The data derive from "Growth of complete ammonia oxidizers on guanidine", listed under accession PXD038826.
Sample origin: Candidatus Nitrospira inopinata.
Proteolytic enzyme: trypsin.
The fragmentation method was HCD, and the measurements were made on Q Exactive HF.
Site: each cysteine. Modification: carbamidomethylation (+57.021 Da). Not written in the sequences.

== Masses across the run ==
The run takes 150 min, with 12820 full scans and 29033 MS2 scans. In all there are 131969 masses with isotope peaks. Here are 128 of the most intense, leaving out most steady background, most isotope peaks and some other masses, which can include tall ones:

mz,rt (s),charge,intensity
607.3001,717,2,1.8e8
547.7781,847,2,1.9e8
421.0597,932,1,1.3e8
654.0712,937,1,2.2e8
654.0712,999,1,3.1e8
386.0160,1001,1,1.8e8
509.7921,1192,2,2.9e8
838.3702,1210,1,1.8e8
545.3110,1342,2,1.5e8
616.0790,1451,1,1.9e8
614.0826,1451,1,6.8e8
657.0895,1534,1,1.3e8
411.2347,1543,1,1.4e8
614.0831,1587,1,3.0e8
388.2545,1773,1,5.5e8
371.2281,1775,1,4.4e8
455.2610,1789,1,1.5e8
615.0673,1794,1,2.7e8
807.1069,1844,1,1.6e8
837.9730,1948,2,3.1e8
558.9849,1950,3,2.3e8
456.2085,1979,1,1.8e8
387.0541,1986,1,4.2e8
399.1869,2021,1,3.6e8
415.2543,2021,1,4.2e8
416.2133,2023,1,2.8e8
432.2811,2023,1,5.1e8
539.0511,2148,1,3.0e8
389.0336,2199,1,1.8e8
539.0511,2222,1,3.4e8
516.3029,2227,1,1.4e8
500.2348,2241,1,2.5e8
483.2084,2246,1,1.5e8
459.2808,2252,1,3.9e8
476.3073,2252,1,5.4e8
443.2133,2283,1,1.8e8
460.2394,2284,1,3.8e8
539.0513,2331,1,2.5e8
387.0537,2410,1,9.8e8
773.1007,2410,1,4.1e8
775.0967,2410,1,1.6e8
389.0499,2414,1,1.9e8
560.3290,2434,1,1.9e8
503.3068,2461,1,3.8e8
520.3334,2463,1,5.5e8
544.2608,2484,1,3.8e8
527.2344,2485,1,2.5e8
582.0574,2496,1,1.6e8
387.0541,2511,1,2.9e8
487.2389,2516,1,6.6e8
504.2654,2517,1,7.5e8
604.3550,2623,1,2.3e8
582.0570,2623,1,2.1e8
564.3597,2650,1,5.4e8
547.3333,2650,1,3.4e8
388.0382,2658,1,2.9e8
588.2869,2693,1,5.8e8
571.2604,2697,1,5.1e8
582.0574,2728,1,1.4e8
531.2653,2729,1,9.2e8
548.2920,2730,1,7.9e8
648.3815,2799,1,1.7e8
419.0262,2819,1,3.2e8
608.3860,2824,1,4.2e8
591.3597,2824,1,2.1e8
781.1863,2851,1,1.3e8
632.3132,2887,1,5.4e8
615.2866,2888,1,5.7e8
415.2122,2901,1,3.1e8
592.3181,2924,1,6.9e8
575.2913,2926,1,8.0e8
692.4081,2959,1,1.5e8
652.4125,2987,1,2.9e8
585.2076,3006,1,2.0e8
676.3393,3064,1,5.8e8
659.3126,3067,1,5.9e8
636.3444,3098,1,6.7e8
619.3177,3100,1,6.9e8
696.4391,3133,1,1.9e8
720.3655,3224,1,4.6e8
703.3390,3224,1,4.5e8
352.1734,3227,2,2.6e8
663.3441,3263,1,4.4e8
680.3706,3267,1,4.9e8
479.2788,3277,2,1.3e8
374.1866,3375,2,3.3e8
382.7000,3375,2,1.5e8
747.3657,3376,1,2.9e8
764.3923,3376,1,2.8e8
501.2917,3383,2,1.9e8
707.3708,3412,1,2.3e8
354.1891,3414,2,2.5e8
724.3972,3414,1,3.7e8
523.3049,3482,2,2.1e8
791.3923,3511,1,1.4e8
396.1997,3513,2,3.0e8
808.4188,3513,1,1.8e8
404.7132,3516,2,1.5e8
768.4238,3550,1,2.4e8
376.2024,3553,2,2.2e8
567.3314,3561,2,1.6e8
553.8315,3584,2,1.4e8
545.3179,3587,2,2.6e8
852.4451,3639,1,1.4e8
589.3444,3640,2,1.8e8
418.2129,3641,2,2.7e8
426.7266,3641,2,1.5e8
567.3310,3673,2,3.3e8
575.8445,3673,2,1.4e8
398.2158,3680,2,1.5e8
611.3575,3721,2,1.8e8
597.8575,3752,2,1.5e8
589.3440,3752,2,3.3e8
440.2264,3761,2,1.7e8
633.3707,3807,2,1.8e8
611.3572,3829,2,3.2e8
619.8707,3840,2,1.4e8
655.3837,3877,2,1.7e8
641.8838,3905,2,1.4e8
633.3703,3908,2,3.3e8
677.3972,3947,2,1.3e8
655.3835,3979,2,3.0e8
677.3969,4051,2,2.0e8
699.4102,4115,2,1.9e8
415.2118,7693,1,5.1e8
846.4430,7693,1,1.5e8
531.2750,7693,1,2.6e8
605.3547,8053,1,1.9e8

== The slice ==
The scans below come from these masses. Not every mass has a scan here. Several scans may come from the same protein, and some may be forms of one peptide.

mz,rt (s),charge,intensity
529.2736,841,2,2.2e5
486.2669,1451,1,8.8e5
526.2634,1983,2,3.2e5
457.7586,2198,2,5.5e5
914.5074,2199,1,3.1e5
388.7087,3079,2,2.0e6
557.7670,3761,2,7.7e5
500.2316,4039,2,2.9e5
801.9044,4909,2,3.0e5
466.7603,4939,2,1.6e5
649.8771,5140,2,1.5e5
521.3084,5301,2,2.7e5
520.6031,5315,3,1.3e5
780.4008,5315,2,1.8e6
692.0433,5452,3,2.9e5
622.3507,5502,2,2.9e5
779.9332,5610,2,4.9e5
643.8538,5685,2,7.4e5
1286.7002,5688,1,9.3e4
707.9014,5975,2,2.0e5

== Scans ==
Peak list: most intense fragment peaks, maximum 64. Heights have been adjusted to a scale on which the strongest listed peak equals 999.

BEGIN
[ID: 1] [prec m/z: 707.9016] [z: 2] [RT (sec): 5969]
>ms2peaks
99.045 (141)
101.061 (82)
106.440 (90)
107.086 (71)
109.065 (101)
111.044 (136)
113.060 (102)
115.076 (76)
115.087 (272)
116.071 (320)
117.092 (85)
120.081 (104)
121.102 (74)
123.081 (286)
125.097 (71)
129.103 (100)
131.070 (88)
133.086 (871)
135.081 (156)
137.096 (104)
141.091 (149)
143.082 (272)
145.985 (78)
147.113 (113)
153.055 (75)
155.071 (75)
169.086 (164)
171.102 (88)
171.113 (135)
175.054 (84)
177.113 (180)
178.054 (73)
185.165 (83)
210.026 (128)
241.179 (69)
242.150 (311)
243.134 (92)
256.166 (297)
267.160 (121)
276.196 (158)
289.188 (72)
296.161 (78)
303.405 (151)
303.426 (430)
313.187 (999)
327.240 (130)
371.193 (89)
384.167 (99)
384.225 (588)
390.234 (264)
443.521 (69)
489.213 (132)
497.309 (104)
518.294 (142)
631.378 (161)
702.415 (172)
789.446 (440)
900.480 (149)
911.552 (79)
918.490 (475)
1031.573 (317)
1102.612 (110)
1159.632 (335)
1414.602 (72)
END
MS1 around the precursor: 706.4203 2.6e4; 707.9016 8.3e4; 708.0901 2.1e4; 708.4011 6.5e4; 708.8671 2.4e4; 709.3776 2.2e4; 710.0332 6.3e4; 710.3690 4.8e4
Fragment matches:
147.113: y1 +K
289.188: y3 +AA
390.234: y4 +T
518.294: y5 +Q
631.378: y6 +L
702.415: y7 +A
789.446: y8 +S
918.490: y9 +E
1031.573: y10 +I
1102.612: y11 +A
1159.632: y12 +G
143.082: b1 +[+43.0058]-V
256.166: b2 +I
313.187: b3 +G
384.225: b4 +A
497.309: b5 +I
129.103: y1-H2O
900.480: y9-H2O
115.087: a1
171.113: int IG
242.150: int LQ
243.134: int IE
371.193: int GAIE
Candidate sequences:
#1 [+43.0058]-VIGAIESALQTAAK, 90%

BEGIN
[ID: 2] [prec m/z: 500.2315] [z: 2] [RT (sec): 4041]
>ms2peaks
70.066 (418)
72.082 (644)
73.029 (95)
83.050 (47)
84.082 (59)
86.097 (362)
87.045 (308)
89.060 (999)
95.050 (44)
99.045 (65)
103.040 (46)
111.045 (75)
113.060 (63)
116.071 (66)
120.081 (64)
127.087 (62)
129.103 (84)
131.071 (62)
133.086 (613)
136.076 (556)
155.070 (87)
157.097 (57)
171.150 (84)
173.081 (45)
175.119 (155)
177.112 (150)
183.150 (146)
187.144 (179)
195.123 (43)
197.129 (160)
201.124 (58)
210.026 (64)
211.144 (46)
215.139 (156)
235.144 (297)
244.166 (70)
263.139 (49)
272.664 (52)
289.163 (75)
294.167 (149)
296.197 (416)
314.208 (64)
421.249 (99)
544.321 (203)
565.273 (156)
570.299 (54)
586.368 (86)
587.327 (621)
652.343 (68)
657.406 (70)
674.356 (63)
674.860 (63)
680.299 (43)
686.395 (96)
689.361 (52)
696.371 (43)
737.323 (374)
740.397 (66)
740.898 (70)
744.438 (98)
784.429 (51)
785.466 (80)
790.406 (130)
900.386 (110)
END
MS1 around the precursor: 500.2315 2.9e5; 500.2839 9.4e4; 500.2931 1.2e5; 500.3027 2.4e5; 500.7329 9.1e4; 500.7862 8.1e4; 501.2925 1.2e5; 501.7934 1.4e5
Fragment matches:
175.119: y1 +R
289.163: y3 +GG
565.273: y5 +FE
680.299: y6 +D
737.323: y7 +G
900.386: y8 +Y
263.139: b2 +VY
235.144: a2
72.082: imm V
120.081: imm F
136.076: imm Y
Candidate sequences:
#1 VYGDFEGGR, 99%

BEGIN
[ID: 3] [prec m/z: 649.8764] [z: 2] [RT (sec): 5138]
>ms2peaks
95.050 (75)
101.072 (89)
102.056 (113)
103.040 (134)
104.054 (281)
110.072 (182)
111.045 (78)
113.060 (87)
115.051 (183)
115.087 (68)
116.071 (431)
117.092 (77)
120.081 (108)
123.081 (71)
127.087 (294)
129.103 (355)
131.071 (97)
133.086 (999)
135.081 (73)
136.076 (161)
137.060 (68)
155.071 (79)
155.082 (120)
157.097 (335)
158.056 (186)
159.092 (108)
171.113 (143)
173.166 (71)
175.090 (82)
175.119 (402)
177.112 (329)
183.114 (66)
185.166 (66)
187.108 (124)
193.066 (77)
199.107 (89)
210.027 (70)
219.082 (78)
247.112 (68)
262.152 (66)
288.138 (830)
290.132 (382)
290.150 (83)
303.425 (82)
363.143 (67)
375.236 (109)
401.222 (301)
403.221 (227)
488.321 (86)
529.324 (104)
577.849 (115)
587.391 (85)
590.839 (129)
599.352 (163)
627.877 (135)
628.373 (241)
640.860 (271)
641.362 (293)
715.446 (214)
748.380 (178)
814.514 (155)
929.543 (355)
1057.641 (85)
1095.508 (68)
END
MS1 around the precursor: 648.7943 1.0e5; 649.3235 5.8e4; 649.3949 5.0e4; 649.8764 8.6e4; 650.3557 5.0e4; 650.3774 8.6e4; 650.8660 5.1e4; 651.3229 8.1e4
Fragment matches:
175.119: y1 +R
262.152: y2 +S
375.236: y3 +L
488.321: y4 +I
587.391: y5 +V
715.446: y6 +Q
814.514: y7 +V
929.543: y8 +D
1057.641: y9 +K
529.324: y9(2+)
577.849: y10(2+) +P
641.362: precursor-NH3(2+)
101.072: imm Q
Candidate sequences:
#1 [+43.0058]-TPKDVQVILSR, 75%
#2 TPK[+43.0058]DVQVILSR, 10%

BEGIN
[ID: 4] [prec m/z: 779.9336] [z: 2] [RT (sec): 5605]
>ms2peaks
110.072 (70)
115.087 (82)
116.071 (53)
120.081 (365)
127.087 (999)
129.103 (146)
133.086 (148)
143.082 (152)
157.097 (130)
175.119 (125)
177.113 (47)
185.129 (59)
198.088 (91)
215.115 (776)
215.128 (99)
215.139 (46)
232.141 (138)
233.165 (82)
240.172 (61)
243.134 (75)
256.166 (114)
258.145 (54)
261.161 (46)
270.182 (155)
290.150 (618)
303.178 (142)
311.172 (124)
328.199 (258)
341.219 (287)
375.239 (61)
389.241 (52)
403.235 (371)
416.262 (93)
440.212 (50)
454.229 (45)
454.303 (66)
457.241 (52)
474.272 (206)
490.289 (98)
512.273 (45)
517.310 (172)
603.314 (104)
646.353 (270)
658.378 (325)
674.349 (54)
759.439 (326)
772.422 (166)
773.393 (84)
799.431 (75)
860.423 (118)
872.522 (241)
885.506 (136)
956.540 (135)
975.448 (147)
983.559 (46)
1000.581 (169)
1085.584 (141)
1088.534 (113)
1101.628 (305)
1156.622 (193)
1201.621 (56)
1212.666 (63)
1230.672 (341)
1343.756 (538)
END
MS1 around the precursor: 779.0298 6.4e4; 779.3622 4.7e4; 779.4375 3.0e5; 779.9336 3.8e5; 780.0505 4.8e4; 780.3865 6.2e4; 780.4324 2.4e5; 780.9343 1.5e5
Fragment matches:
389.241: y3 +IEK
490.289: y4 +T
658.378: y6 +PA
772.422: y7 +N
885.506: y8 +L
956.540: y9 +A
1085.584: y10 +E
1156.622: y11 +A
143.082: b1 +[+43.0058]-V
290.150: b2 +F
403.235: b3 +I
474.272: b4 +A
603.314: b5 +E
674.349: b6 +A
129.103: y1-H2O
258.145: y2-H2O
115.087: a1
375.239: a3
646.353: a6
512.273: int PATIE
120.081: imm F
Candidate sequences:
#1 [+43.0058]-VFIAEALNPATIEK, 90%

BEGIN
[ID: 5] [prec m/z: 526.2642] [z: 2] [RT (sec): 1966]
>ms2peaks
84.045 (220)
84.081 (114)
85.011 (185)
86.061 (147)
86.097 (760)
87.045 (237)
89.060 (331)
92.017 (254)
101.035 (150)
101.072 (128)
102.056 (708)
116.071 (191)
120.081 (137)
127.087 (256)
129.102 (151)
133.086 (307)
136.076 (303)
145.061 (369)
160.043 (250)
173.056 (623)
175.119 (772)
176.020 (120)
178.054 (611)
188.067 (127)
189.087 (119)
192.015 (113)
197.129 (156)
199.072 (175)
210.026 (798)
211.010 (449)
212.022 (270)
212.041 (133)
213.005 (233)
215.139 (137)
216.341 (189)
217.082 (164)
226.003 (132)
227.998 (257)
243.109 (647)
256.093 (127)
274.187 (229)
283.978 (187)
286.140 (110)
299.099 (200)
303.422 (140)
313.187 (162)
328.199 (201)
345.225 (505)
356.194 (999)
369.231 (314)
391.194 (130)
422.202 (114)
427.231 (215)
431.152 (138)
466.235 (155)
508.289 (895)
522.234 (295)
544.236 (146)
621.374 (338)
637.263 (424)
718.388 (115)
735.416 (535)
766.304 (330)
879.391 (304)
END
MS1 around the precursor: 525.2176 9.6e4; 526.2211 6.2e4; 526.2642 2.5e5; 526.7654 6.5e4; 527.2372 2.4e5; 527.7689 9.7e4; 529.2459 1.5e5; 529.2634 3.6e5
Fragment matches:
175.119: y1 +R
274.187: y2 +V
345.225: y3 +A
508.289: y4 +Y
621.374: y5 +L
735.416: y6 +N
101.035: b1 +[+43.0058]-G
188.067: b2 +S
431.152: b4 +EN
544.236: b5 +L
328.199: y3-NH3
718.388: y6-NH3
299.099: b3-H2O
84.045: imm E-H2O
86.097: imm L/I
102.056: imm E
136.076: imm Y
Candidate sequences:
#1 [+43.0058]-GSENLYAVR, 85%

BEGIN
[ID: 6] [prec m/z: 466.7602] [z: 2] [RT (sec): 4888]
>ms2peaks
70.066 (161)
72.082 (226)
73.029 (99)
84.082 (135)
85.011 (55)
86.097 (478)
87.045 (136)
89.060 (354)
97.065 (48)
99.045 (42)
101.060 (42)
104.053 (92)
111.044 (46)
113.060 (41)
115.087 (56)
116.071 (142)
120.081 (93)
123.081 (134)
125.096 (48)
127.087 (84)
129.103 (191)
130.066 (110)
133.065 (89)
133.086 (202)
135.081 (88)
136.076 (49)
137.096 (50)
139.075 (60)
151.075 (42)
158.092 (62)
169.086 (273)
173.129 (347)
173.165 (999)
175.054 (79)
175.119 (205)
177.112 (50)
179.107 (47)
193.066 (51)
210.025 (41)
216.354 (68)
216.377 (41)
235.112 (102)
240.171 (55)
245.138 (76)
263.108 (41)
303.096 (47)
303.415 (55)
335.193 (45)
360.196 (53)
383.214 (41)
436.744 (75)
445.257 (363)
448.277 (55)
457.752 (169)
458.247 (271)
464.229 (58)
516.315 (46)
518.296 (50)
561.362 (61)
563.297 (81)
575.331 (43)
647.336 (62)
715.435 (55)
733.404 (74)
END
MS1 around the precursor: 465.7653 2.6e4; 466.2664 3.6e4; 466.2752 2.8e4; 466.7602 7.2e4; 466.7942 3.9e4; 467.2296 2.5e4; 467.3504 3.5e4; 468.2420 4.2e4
Fragment matches:
175.119: y1 +R
464.229: y4 +SMA
563.297: y5 +V
733.404: y7 +GI
158.092: y1-NH3
457.752: precursor-H2O(2+)
458.247: precursor-NH3(2+)
72.082: imm V
86.097: imm L/I
104.053: imm M
Candidate sequences:
#1 [+43.0058]-RGIVSMAR, 60%

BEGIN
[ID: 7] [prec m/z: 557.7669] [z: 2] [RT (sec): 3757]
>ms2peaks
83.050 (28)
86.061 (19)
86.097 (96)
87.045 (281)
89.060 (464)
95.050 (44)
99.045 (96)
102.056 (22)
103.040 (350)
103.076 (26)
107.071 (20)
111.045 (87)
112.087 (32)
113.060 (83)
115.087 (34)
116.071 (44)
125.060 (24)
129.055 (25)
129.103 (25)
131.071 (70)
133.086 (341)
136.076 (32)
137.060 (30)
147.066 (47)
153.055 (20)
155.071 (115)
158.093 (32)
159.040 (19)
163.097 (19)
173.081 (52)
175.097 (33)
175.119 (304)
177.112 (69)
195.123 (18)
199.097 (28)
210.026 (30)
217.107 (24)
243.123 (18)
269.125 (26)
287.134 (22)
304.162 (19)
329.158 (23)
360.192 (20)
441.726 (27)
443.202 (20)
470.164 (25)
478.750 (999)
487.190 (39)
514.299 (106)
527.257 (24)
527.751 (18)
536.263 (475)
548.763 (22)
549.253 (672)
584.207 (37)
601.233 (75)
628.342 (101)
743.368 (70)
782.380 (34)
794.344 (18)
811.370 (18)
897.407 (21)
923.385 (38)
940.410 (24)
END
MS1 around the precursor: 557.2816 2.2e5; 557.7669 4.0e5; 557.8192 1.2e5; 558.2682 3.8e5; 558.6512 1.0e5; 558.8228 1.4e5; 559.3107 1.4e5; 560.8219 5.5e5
Fragment matches:
175.119: y1 +R
304.162: y2 +E
514.299: y4 +PL
628.342: y5 +N
743.368: y6 +D
478.750: y8(2+) +GR
159.040: b1 +[+43.0058]-D
487.190: b4 +GRD
601.233: b5 +N
811.370: b7 +PL
940.410: b8 +E
158.093: y1-NH3
287.134: y2-NH3
441.726: y7-NH3(2+)
470.164: b4-NH3
584.207: b5-NH3
794.344: b7-NH3
923.385: b8-NH3
548.763: precursor-H2O(2+)
549.253: precursor-NH3(2+)
329.158: int GRD
443.202: int GRDN
86.097: imm L/I
102.056: imm E
112.087: imm R-NH3
Candidate sequences:
#1 [+43.0058]-DGRDNPLER, 65%

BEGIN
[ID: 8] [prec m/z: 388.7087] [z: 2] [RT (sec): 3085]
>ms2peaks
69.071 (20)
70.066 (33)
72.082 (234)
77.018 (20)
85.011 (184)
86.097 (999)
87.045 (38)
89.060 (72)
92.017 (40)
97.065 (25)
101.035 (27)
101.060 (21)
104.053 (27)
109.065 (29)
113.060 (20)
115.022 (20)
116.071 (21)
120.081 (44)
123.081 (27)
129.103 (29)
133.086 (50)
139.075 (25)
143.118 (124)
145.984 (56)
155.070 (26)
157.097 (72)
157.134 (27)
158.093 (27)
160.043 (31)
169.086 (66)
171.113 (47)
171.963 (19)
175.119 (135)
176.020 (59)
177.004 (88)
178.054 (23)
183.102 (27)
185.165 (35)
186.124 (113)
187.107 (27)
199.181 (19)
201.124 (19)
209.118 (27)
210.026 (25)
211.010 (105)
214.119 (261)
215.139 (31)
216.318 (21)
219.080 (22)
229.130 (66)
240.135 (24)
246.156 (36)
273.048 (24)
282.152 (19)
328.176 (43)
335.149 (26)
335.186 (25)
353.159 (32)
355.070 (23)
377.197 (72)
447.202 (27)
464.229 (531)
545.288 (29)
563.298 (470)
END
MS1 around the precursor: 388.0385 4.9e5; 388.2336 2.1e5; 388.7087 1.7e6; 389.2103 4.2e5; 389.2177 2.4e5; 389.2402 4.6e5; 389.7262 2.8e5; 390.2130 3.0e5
Fragment matches:
175.119: y1 +R
246.156: y2 +A
377.197: y3 +M
464.229: y4 +S
563.298: y5 +V
282.152: y5(2+)
101.035: b1 +[+43.0058]-G
214.119: b2 +I
158.093: y1-NH3
229.130: y2-NH3
447.202: y4-NH3
545.288: y5-H2O
186.124: a2
187.107: int VS
219.080: int SM
72.082: imm V
86.097: imm L/I
104.053: imm M
Candidate sequences:
#1 [+43.0058]-GIVSMAR, 80%

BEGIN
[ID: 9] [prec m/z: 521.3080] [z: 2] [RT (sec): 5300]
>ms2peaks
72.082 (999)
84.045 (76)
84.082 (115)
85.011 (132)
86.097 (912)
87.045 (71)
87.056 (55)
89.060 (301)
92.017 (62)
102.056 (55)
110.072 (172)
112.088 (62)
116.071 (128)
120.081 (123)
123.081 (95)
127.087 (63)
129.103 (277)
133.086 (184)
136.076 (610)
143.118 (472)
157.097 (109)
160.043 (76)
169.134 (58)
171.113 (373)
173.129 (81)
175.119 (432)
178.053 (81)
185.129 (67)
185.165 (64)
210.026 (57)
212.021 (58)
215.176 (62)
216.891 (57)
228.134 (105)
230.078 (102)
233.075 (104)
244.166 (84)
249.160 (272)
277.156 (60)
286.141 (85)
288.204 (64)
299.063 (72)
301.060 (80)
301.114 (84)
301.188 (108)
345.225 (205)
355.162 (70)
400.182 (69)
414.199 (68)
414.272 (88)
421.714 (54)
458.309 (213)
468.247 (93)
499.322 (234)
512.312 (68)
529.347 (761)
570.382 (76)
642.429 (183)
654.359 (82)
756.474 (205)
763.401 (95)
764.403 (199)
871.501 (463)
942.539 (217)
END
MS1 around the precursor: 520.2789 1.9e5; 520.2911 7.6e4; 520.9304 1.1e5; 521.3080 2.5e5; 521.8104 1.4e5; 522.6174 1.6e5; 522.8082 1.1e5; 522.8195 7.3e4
Fragment matches:
175.119: y1 +R
288.204: y2 +L
345.225: y3 +G
458.309: y4 +L
529.347: y5 +A
642.429: y6 +I
756.474: y7 +N
871.501: y8 +D
942.539: y9 +A
171.113: b2 +VA
286.141: b3 +D
400.182: b4 +N
143.118: a2
185.129: int IA
228.134: int NI
230.078: int DN
301.114: int ADN
414.199: int ADNI
72.082: imm V
86.097: imm L/I
87.056: imm N
112.088: imm R-NH3
Candidate sequences:
#1 VADNIALGLR, 99%

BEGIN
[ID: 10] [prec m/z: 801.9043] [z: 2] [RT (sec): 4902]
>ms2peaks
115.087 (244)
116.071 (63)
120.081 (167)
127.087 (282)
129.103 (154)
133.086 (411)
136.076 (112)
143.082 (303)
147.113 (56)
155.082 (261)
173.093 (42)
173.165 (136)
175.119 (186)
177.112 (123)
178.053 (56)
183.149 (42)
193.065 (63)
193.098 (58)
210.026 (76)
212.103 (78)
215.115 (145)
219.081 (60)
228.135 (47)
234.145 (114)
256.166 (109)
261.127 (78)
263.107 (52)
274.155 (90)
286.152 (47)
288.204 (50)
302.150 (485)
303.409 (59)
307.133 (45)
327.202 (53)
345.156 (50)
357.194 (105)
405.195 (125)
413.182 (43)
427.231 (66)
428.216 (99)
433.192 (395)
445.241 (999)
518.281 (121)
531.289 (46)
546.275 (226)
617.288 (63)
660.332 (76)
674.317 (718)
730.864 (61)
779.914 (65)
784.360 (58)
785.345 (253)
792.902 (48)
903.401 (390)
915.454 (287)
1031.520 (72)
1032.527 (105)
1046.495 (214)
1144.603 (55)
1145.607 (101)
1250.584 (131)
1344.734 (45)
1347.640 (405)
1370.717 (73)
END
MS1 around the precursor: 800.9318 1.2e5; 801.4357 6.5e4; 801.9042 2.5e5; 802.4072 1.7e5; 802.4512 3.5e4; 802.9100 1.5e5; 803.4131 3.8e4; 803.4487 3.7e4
Fragment matches:
147.113: y1 +K
234.145: y2 +S
445.241: y4 +PN
617.288: y6 +GD
674.317: y7 +G
915.454: y9 +IQ
1046.495: y10 +M
1250.584: y12 +GF
1347.640: y13 +P
730.864: y14(2+) +I
143.082: b1 +[+43.0058]-V
256.166: b2 +I
129.103: y1-H2O
427.231: y4-H2O
428.216: y4-NH3
784.360: y8-H2O
785.345: y8-NH3
115.087: a1
792.902: precursor-H2O(2+)
127.087: int PG-CO
155.082: int PG
212.103: int PN
302.150: int PGF
433.192: int PGFM
546.275: int PGFMI
120.081: imm F
Candidate sequences:
#1 [+43.0058]-VIPGFMIQGGDPNSK, 90%

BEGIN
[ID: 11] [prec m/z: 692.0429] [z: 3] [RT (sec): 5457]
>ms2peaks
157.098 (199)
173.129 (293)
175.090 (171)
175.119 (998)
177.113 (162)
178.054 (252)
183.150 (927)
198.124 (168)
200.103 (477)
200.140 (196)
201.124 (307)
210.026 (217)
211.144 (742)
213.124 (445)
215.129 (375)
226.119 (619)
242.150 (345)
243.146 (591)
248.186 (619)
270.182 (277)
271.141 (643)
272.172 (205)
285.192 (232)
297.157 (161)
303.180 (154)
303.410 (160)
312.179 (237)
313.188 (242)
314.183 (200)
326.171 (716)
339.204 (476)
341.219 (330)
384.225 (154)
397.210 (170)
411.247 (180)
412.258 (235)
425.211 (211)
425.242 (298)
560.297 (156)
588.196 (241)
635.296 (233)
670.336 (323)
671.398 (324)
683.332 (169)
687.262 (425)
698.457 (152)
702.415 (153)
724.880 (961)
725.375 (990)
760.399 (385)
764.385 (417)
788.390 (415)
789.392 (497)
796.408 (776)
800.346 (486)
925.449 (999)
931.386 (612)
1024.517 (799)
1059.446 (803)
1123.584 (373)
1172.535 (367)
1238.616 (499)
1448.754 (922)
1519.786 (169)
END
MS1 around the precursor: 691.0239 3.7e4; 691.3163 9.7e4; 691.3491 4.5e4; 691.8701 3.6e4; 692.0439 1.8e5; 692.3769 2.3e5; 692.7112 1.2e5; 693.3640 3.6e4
Fragment matches:
175.119: y1 +R
312.179: y2 +H
411.247: y3 +V
725.375: y6 +GQE
796.408: y7 +A
925.449: y8 +E
1024.517: y9 +V
1123.584: y10 +V
1238.616: y11 +D
1448.754: y13 +PI
724.880: y13(2+)
1519.786: y14 +A
760.399: y14(2+)
243.146: b2 +AK[+43.0058]
314.183: b3 +A
226.119: b2-NH3
297.157: b3-NH3
425.211: b5-NH3
200.103: int AGA
242.150: int GAI
313.188: int AGAI
326.171: int PID
397.210: int APID
425.242: int PIDV
Candidate sequences:
#1 AK[+43.0058]AGAIAPIDVVEAGQEVHR, 85%

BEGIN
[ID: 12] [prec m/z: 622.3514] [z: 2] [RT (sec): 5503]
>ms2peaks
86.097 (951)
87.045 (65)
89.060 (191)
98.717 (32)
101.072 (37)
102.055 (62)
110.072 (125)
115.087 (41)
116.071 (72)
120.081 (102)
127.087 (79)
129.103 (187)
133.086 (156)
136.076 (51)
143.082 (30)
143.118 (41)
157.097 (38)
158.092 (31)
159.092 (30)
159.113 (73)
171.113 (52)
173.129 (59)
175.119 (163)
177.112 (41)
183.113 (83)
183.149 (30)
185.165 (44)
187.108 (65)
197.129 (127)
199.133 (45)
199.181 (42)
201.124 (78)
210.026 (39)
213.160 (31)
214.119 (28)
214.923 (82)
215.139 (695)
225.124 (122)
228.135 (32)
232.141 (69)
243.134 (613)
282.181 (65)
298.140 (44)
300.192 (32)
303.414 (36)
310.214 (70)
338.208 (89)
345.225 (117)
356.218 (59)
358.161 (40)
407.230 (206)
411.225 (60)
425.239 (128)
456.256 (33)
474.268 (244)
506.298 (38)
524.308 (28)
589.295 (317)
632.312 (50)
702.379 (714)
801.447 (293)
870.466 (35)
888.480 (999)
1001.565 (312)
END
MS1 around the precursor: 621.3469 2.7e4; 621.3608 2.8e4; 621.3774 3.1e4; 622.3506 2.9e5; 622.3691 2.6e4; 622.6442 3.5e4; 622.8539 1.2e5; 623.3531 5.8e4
Fragment matches:
175.119: y1 +R
232.141: y2 +G
345.225: y3 +I
474.268: y4 +E
589.295: y5 +D
702.379: y6 +I
801.447: y7 +V
888.480: y8 +S
1001.565: y9 +I
243.134: b2 +EL
356.218: b3 +I
158.092: y1-NH3
456.256: y4-H2O
870.466: y8-H2O
225.124: b2-H2O
338.208: b3-H2O
425.239: b4-H2O
524.308: b5-H2O
102.055: a1
215.139: a2
143.118: int IG-CO
159.113: int SV-CO
171.113: int IG
173.129: int IS-CO
183.113: int IS-H2O
185.165: int VI-CO
187.108: int SV
201.124: int IS
213.160: int VI
282.181: int ISV-H2O
300.192: int ISV
358.161: int IDE
86.097: imm L/I
Candidate sequences:
#1 ELISVIDEIGR, 99%

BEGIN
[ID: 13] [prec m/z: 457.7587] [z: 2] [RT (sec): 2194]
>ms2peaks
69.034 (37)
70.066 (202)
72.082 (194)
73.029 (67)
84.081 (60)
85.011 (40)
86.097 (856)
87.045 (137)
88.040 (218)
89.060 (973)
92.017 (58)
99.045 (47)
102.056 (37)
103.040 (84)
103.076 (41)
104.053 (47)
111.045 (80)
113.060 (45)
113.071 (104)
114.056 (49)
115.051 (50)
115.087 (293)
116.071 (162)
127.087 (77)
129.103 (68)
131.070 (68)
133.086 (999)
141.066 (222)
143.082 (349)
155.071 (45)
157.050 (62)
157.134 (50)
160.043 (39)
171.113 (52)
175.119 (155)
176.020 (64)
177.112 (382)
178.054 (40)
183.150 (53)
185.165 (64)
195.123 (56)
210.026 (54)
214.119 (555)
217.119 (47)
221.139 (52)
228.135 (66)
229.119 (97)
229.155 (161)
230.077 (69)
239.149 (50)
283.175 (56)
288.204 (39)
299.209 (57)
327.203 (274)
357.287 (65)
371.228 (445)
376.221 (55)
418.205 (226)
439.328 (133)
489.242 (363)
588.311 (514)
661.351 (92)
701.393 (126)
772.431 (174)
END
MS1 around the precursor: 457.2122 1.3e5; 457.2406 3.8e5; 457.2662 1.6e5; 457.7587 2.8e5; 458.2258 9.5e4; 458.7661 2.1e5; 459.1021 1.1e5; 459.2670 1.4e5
Fragment matches:
175.119: y1 +R
418.205: y4 +GGE
489.242: y5 +A
588.311: y6 +V
701.393: y7 +I
772.431: y8 +A
143.082: b1 +[+43.0058]-V
214.119: b2 +A
327.203: b3 +I
115.087: a1
299.209: a3
228.135: int VAG
72.082: imm V
86.097: imm L/I
102.056: imm E
Candidate sequences:
#1 [+43.0058]-VAIVAGGER, 85%

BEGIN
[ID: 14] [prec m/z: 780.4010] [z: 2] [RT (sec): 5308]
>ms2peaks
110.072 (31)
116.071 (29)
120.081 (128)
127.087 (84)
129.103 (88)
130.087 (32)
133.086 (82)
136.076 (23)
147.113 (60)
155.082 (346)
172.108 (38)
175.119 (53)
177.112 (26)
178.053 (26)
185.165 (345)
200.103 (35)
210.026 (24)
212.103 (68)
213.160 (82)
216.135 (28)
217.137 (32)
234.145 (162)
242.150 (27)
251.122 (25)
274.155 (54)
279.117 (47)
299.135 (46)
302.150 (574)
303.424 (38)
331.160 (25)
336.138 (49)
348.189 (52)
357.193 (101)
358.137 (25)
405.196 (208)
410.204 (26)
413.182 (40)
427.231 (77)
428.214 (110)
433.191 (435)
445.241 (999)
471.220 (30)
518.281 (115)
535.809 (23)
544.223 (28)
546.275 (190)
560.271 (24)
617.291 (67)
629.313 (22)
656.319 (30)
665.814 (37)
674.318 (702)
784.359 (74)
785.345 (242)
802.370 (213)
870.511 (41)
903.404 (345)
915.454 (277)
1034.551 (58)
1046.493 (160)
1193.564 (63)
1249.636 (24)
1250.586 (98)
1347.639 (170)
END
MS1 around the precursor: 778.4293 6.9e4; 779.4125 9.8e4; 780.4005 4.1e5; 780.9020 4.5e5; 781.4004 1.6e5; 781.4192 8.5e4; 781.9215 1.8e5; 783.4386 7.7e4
Compared with scan 10, the neutral mass is about 43.01 Da lighter. Recurring here: that scan's y2, y4, y6, y7, y9, y10, y12 and y13. Moved by the same mass: that scan's b2 to 213.160.
Fragment matches:
147.113: y1 +K
234.145: y2 +S
348.189: y3 +N
445.241: y4 +P
560.271: y5 +D
617.291: y6 +G
674.318: y7 +G
802.370: y8 +Q
915.454: y9 +I
1046.493: y10 +M
1193.564: y11 +F
1250.586: y12 +G
1347.639: y13 +P
213.160: b2 +VI
129.103: y1-H2O
130.087: y1-NH3
216.135: y2-H2O
331.160: y3-NH3
427.231: y4-H2O
428.214: y4-NH3
784.359: y8-H2O
785.345: y8-NH3
665.814: y13-NH3(2+)
185.165: a2
127.087: int PG-CO
155.082: int PG
212.103: int PN
242.150: int IQ
251.122: int FM-CO
279.117: int FM
299.135: int PNS
302.150: int PGF
336.138: int GFM
358.137: int QGGD
433.191: int PGFM
546.275: int PGFMI
120.081: imm F
Candidate sequences:
#1 VIPGFMIQGGDPNSK, 99%

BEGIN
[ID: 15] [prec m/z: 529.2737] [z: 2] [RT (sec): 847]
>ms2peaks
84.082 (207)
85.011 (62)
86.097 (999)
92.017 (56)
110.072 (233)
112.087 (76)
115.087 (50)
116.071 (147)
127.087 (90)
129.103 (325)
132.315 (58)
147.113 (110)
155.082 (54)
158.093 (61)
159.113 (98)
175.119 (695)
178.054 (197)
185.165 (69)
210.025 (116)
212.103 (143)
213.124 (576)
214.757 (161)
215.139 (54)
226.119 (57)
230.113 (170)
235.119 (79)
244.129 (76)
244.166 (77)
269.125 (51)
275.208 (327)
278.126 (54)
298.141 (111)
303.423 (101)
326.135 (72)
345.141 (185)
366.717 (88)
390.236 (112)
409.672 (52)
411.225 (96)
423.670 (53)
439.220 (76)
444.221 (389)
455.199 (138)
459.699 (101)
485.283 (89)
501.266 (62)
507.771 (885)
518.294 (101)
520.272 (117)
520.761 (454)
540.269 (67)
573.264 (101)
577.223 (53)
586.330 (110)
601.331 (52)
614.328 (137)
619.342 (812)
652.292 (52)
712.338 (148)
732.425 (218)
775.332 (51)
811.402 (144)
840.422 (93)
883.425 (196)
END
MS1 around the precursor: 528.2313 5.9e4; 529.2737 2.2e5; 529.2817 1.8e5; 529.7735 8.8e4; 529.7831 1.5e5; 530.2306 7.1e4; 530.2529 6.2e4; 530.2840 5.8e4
Fragment matches:
175.119: y1 +R
444.221: y4 +PGD
573.264: y5 +E
230.113: b2 +[+43.0058]-SV
485.283: b4 +VR
614.328: b5 +E
883.425: b8 +PGD
158.093: y1-NH3
712.338: y6-NH3
811.402: y7-NH3
212.103: b2-H2O
586.330: a5
520.272: precursor-H2O(2+)
520.761: precursor-NH3(2+)
112.087: imm R-NH3
Candidate sequences:
#1 [+43.0058]-SVVREPGDR, 85%

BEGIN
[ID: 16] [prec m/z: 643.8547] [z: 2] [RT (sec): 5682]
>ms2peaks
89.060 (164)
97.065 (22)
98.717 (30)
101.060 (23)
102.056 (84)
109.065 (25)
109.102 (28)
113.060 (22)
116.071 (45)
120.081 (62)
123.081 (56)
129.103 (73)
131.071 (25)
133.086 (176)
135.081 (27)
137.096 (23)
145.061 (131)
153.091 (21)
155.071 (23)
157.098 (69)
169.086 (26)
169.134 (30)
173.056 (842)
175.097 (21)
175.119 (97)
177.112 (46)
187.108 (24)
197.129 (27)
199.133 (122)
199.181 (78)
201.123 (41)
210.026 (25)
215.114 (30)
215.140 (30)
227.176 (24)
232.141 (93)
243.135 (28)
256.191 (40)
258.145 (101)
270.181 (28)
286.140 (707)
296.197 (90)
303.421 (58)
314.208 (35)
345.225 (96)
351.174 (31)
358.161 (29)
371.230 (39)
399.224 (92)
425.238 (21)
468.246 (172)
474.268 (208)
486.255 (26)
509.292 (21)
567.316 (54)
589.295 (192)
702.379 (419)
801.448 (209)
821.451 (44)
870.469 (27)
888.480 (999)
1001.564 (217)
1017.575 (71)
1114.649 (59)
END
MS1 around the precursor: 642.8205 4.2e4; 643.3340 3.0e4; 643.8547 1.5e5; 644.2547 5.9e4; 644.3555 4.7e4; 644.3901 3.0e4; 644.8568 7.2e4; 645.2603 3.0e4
Against scan 12, this peptide measures about 43.01 Da heavier. The peaks in common include that scan's y2, y3, y4, y5, y6, y7, y8 and y9. Moved by the same mass: scan 12's b2 to 286.140, b3 to 399.224.
Fragment matches:
175.119: y1 +R
232.141: y2 +G
345.225: y3 +I
474.268: y4 +E
589.295: y5 +D
702.379: y6 +I
801.448: y7 +V
888.480: y8 +S
1001.564: y9 +I
1114.649: y10 +L
173.056: b1 +[+43.0058]-E
286.140: b2 +L
399.224: b3 +I
486.255: b4 +S
215.114: y2-NH3
870.469: y8-H2O
468.246: b4-H2O
567.316: b5-H2O
145.061: a1
258.145: a2
371.230: a3
187.108: int SV
199.181: int LI-CO
201.123: int IS
215.140: int EI-CO
227.176: int LI
243.135: int EI
296.197: int LIS-H2O
314.208: int LIS
358.161: int IDE
102.056: imm E
Candidate sequences:
#1 [+43.0058]-ELISVIDEIGR, 90%

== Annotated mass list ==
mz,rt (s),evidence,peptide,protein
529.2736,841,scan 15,[+43.0058]-SVVREPGDR,nusA
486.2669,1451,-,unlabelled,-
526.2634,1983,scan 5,[+43.0058]-GSENLYAVR,fbpC
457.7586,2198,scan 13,[+43.0058]-VAIVAGGER,DUF3501 domain-containing protein (A0A0S4KT24)
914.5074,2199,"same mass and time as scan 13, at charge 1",[+43.0058]-VAIVAGGER,DUF3501 domain-containing protein (A0A0S4KT24)
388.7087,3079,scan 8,[+43.0058]-GIVSMAR (uncertain),"ppiB, if the peptide is right"
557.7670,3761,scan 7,[+43.0058]-DGRDNPLER (uncertain),"ppiB, if the peptide is right"
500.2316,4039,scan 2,VYGDFEGGR,DUF3501 domain-containing protein (A0A0S4KT24)
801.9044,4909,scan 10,[+43.0058]-VIPGFMIQGGDPNSK,ppiB
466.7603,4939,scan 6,[+43.0058]-RGIVSMAR (uncertain),"ppiB, if the peptide is right"
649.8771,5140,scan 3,[+43.0058]-TPKDVQVILSR (site uncertain),nusA
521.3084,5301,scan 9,VADNIALGLR,fbpC
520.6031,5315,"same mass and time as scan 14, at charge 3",VIPGFMIQGGDPNSK,ppiB
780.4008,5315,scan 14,VIPGFMIQGGDPNSK,ppiB
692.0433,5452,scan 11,AK[+43.0058]AGAIAPIDVVEAGQEVHR,Putative Outer membrane efflux protein (A0A0S4KV70)
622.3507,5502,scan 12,ELISVIDEIGR,nusA
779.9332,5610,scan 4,[+43.0058]-VFIAEALNPATIEK,nusA
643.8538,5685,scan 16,[+43.0058]-ELISVIDEIGR,nusA
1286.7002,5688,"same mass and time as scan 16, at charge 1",[+43.0058]-ELISVIDEIGR,nusA
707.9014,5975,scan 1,[+43.0058]-VIGAIESALQTAAK,nusA

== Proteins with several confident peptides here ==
- Scans 1, 3, 4, 12, 15 and 16: 5 peptides of Transcription termination/antitermination protein NusA (nusA, A0A0S4KVX4, Candidatus Nitrospira). These scans cover residues 4-14, 23-36, 188-198, 224-232 and 281-294 of its 385 residues.
- Scans 2 and 13: 2 peptides of DUF3501 domain-containing protein (NITINOP_0532, A0A0S4KT24, Candidatus Nitrospira). These scans cover residues 117-134 of its 197 residues.
- Scans 5 and 9: 2 peptides of ABC transporter, ATP-binding component, Fe3+ transport system (fbpC, A0A0S4KQY5, Candidatus Nitrospira). These scans cover residues 122-131 and 324-332 of its 390 residues.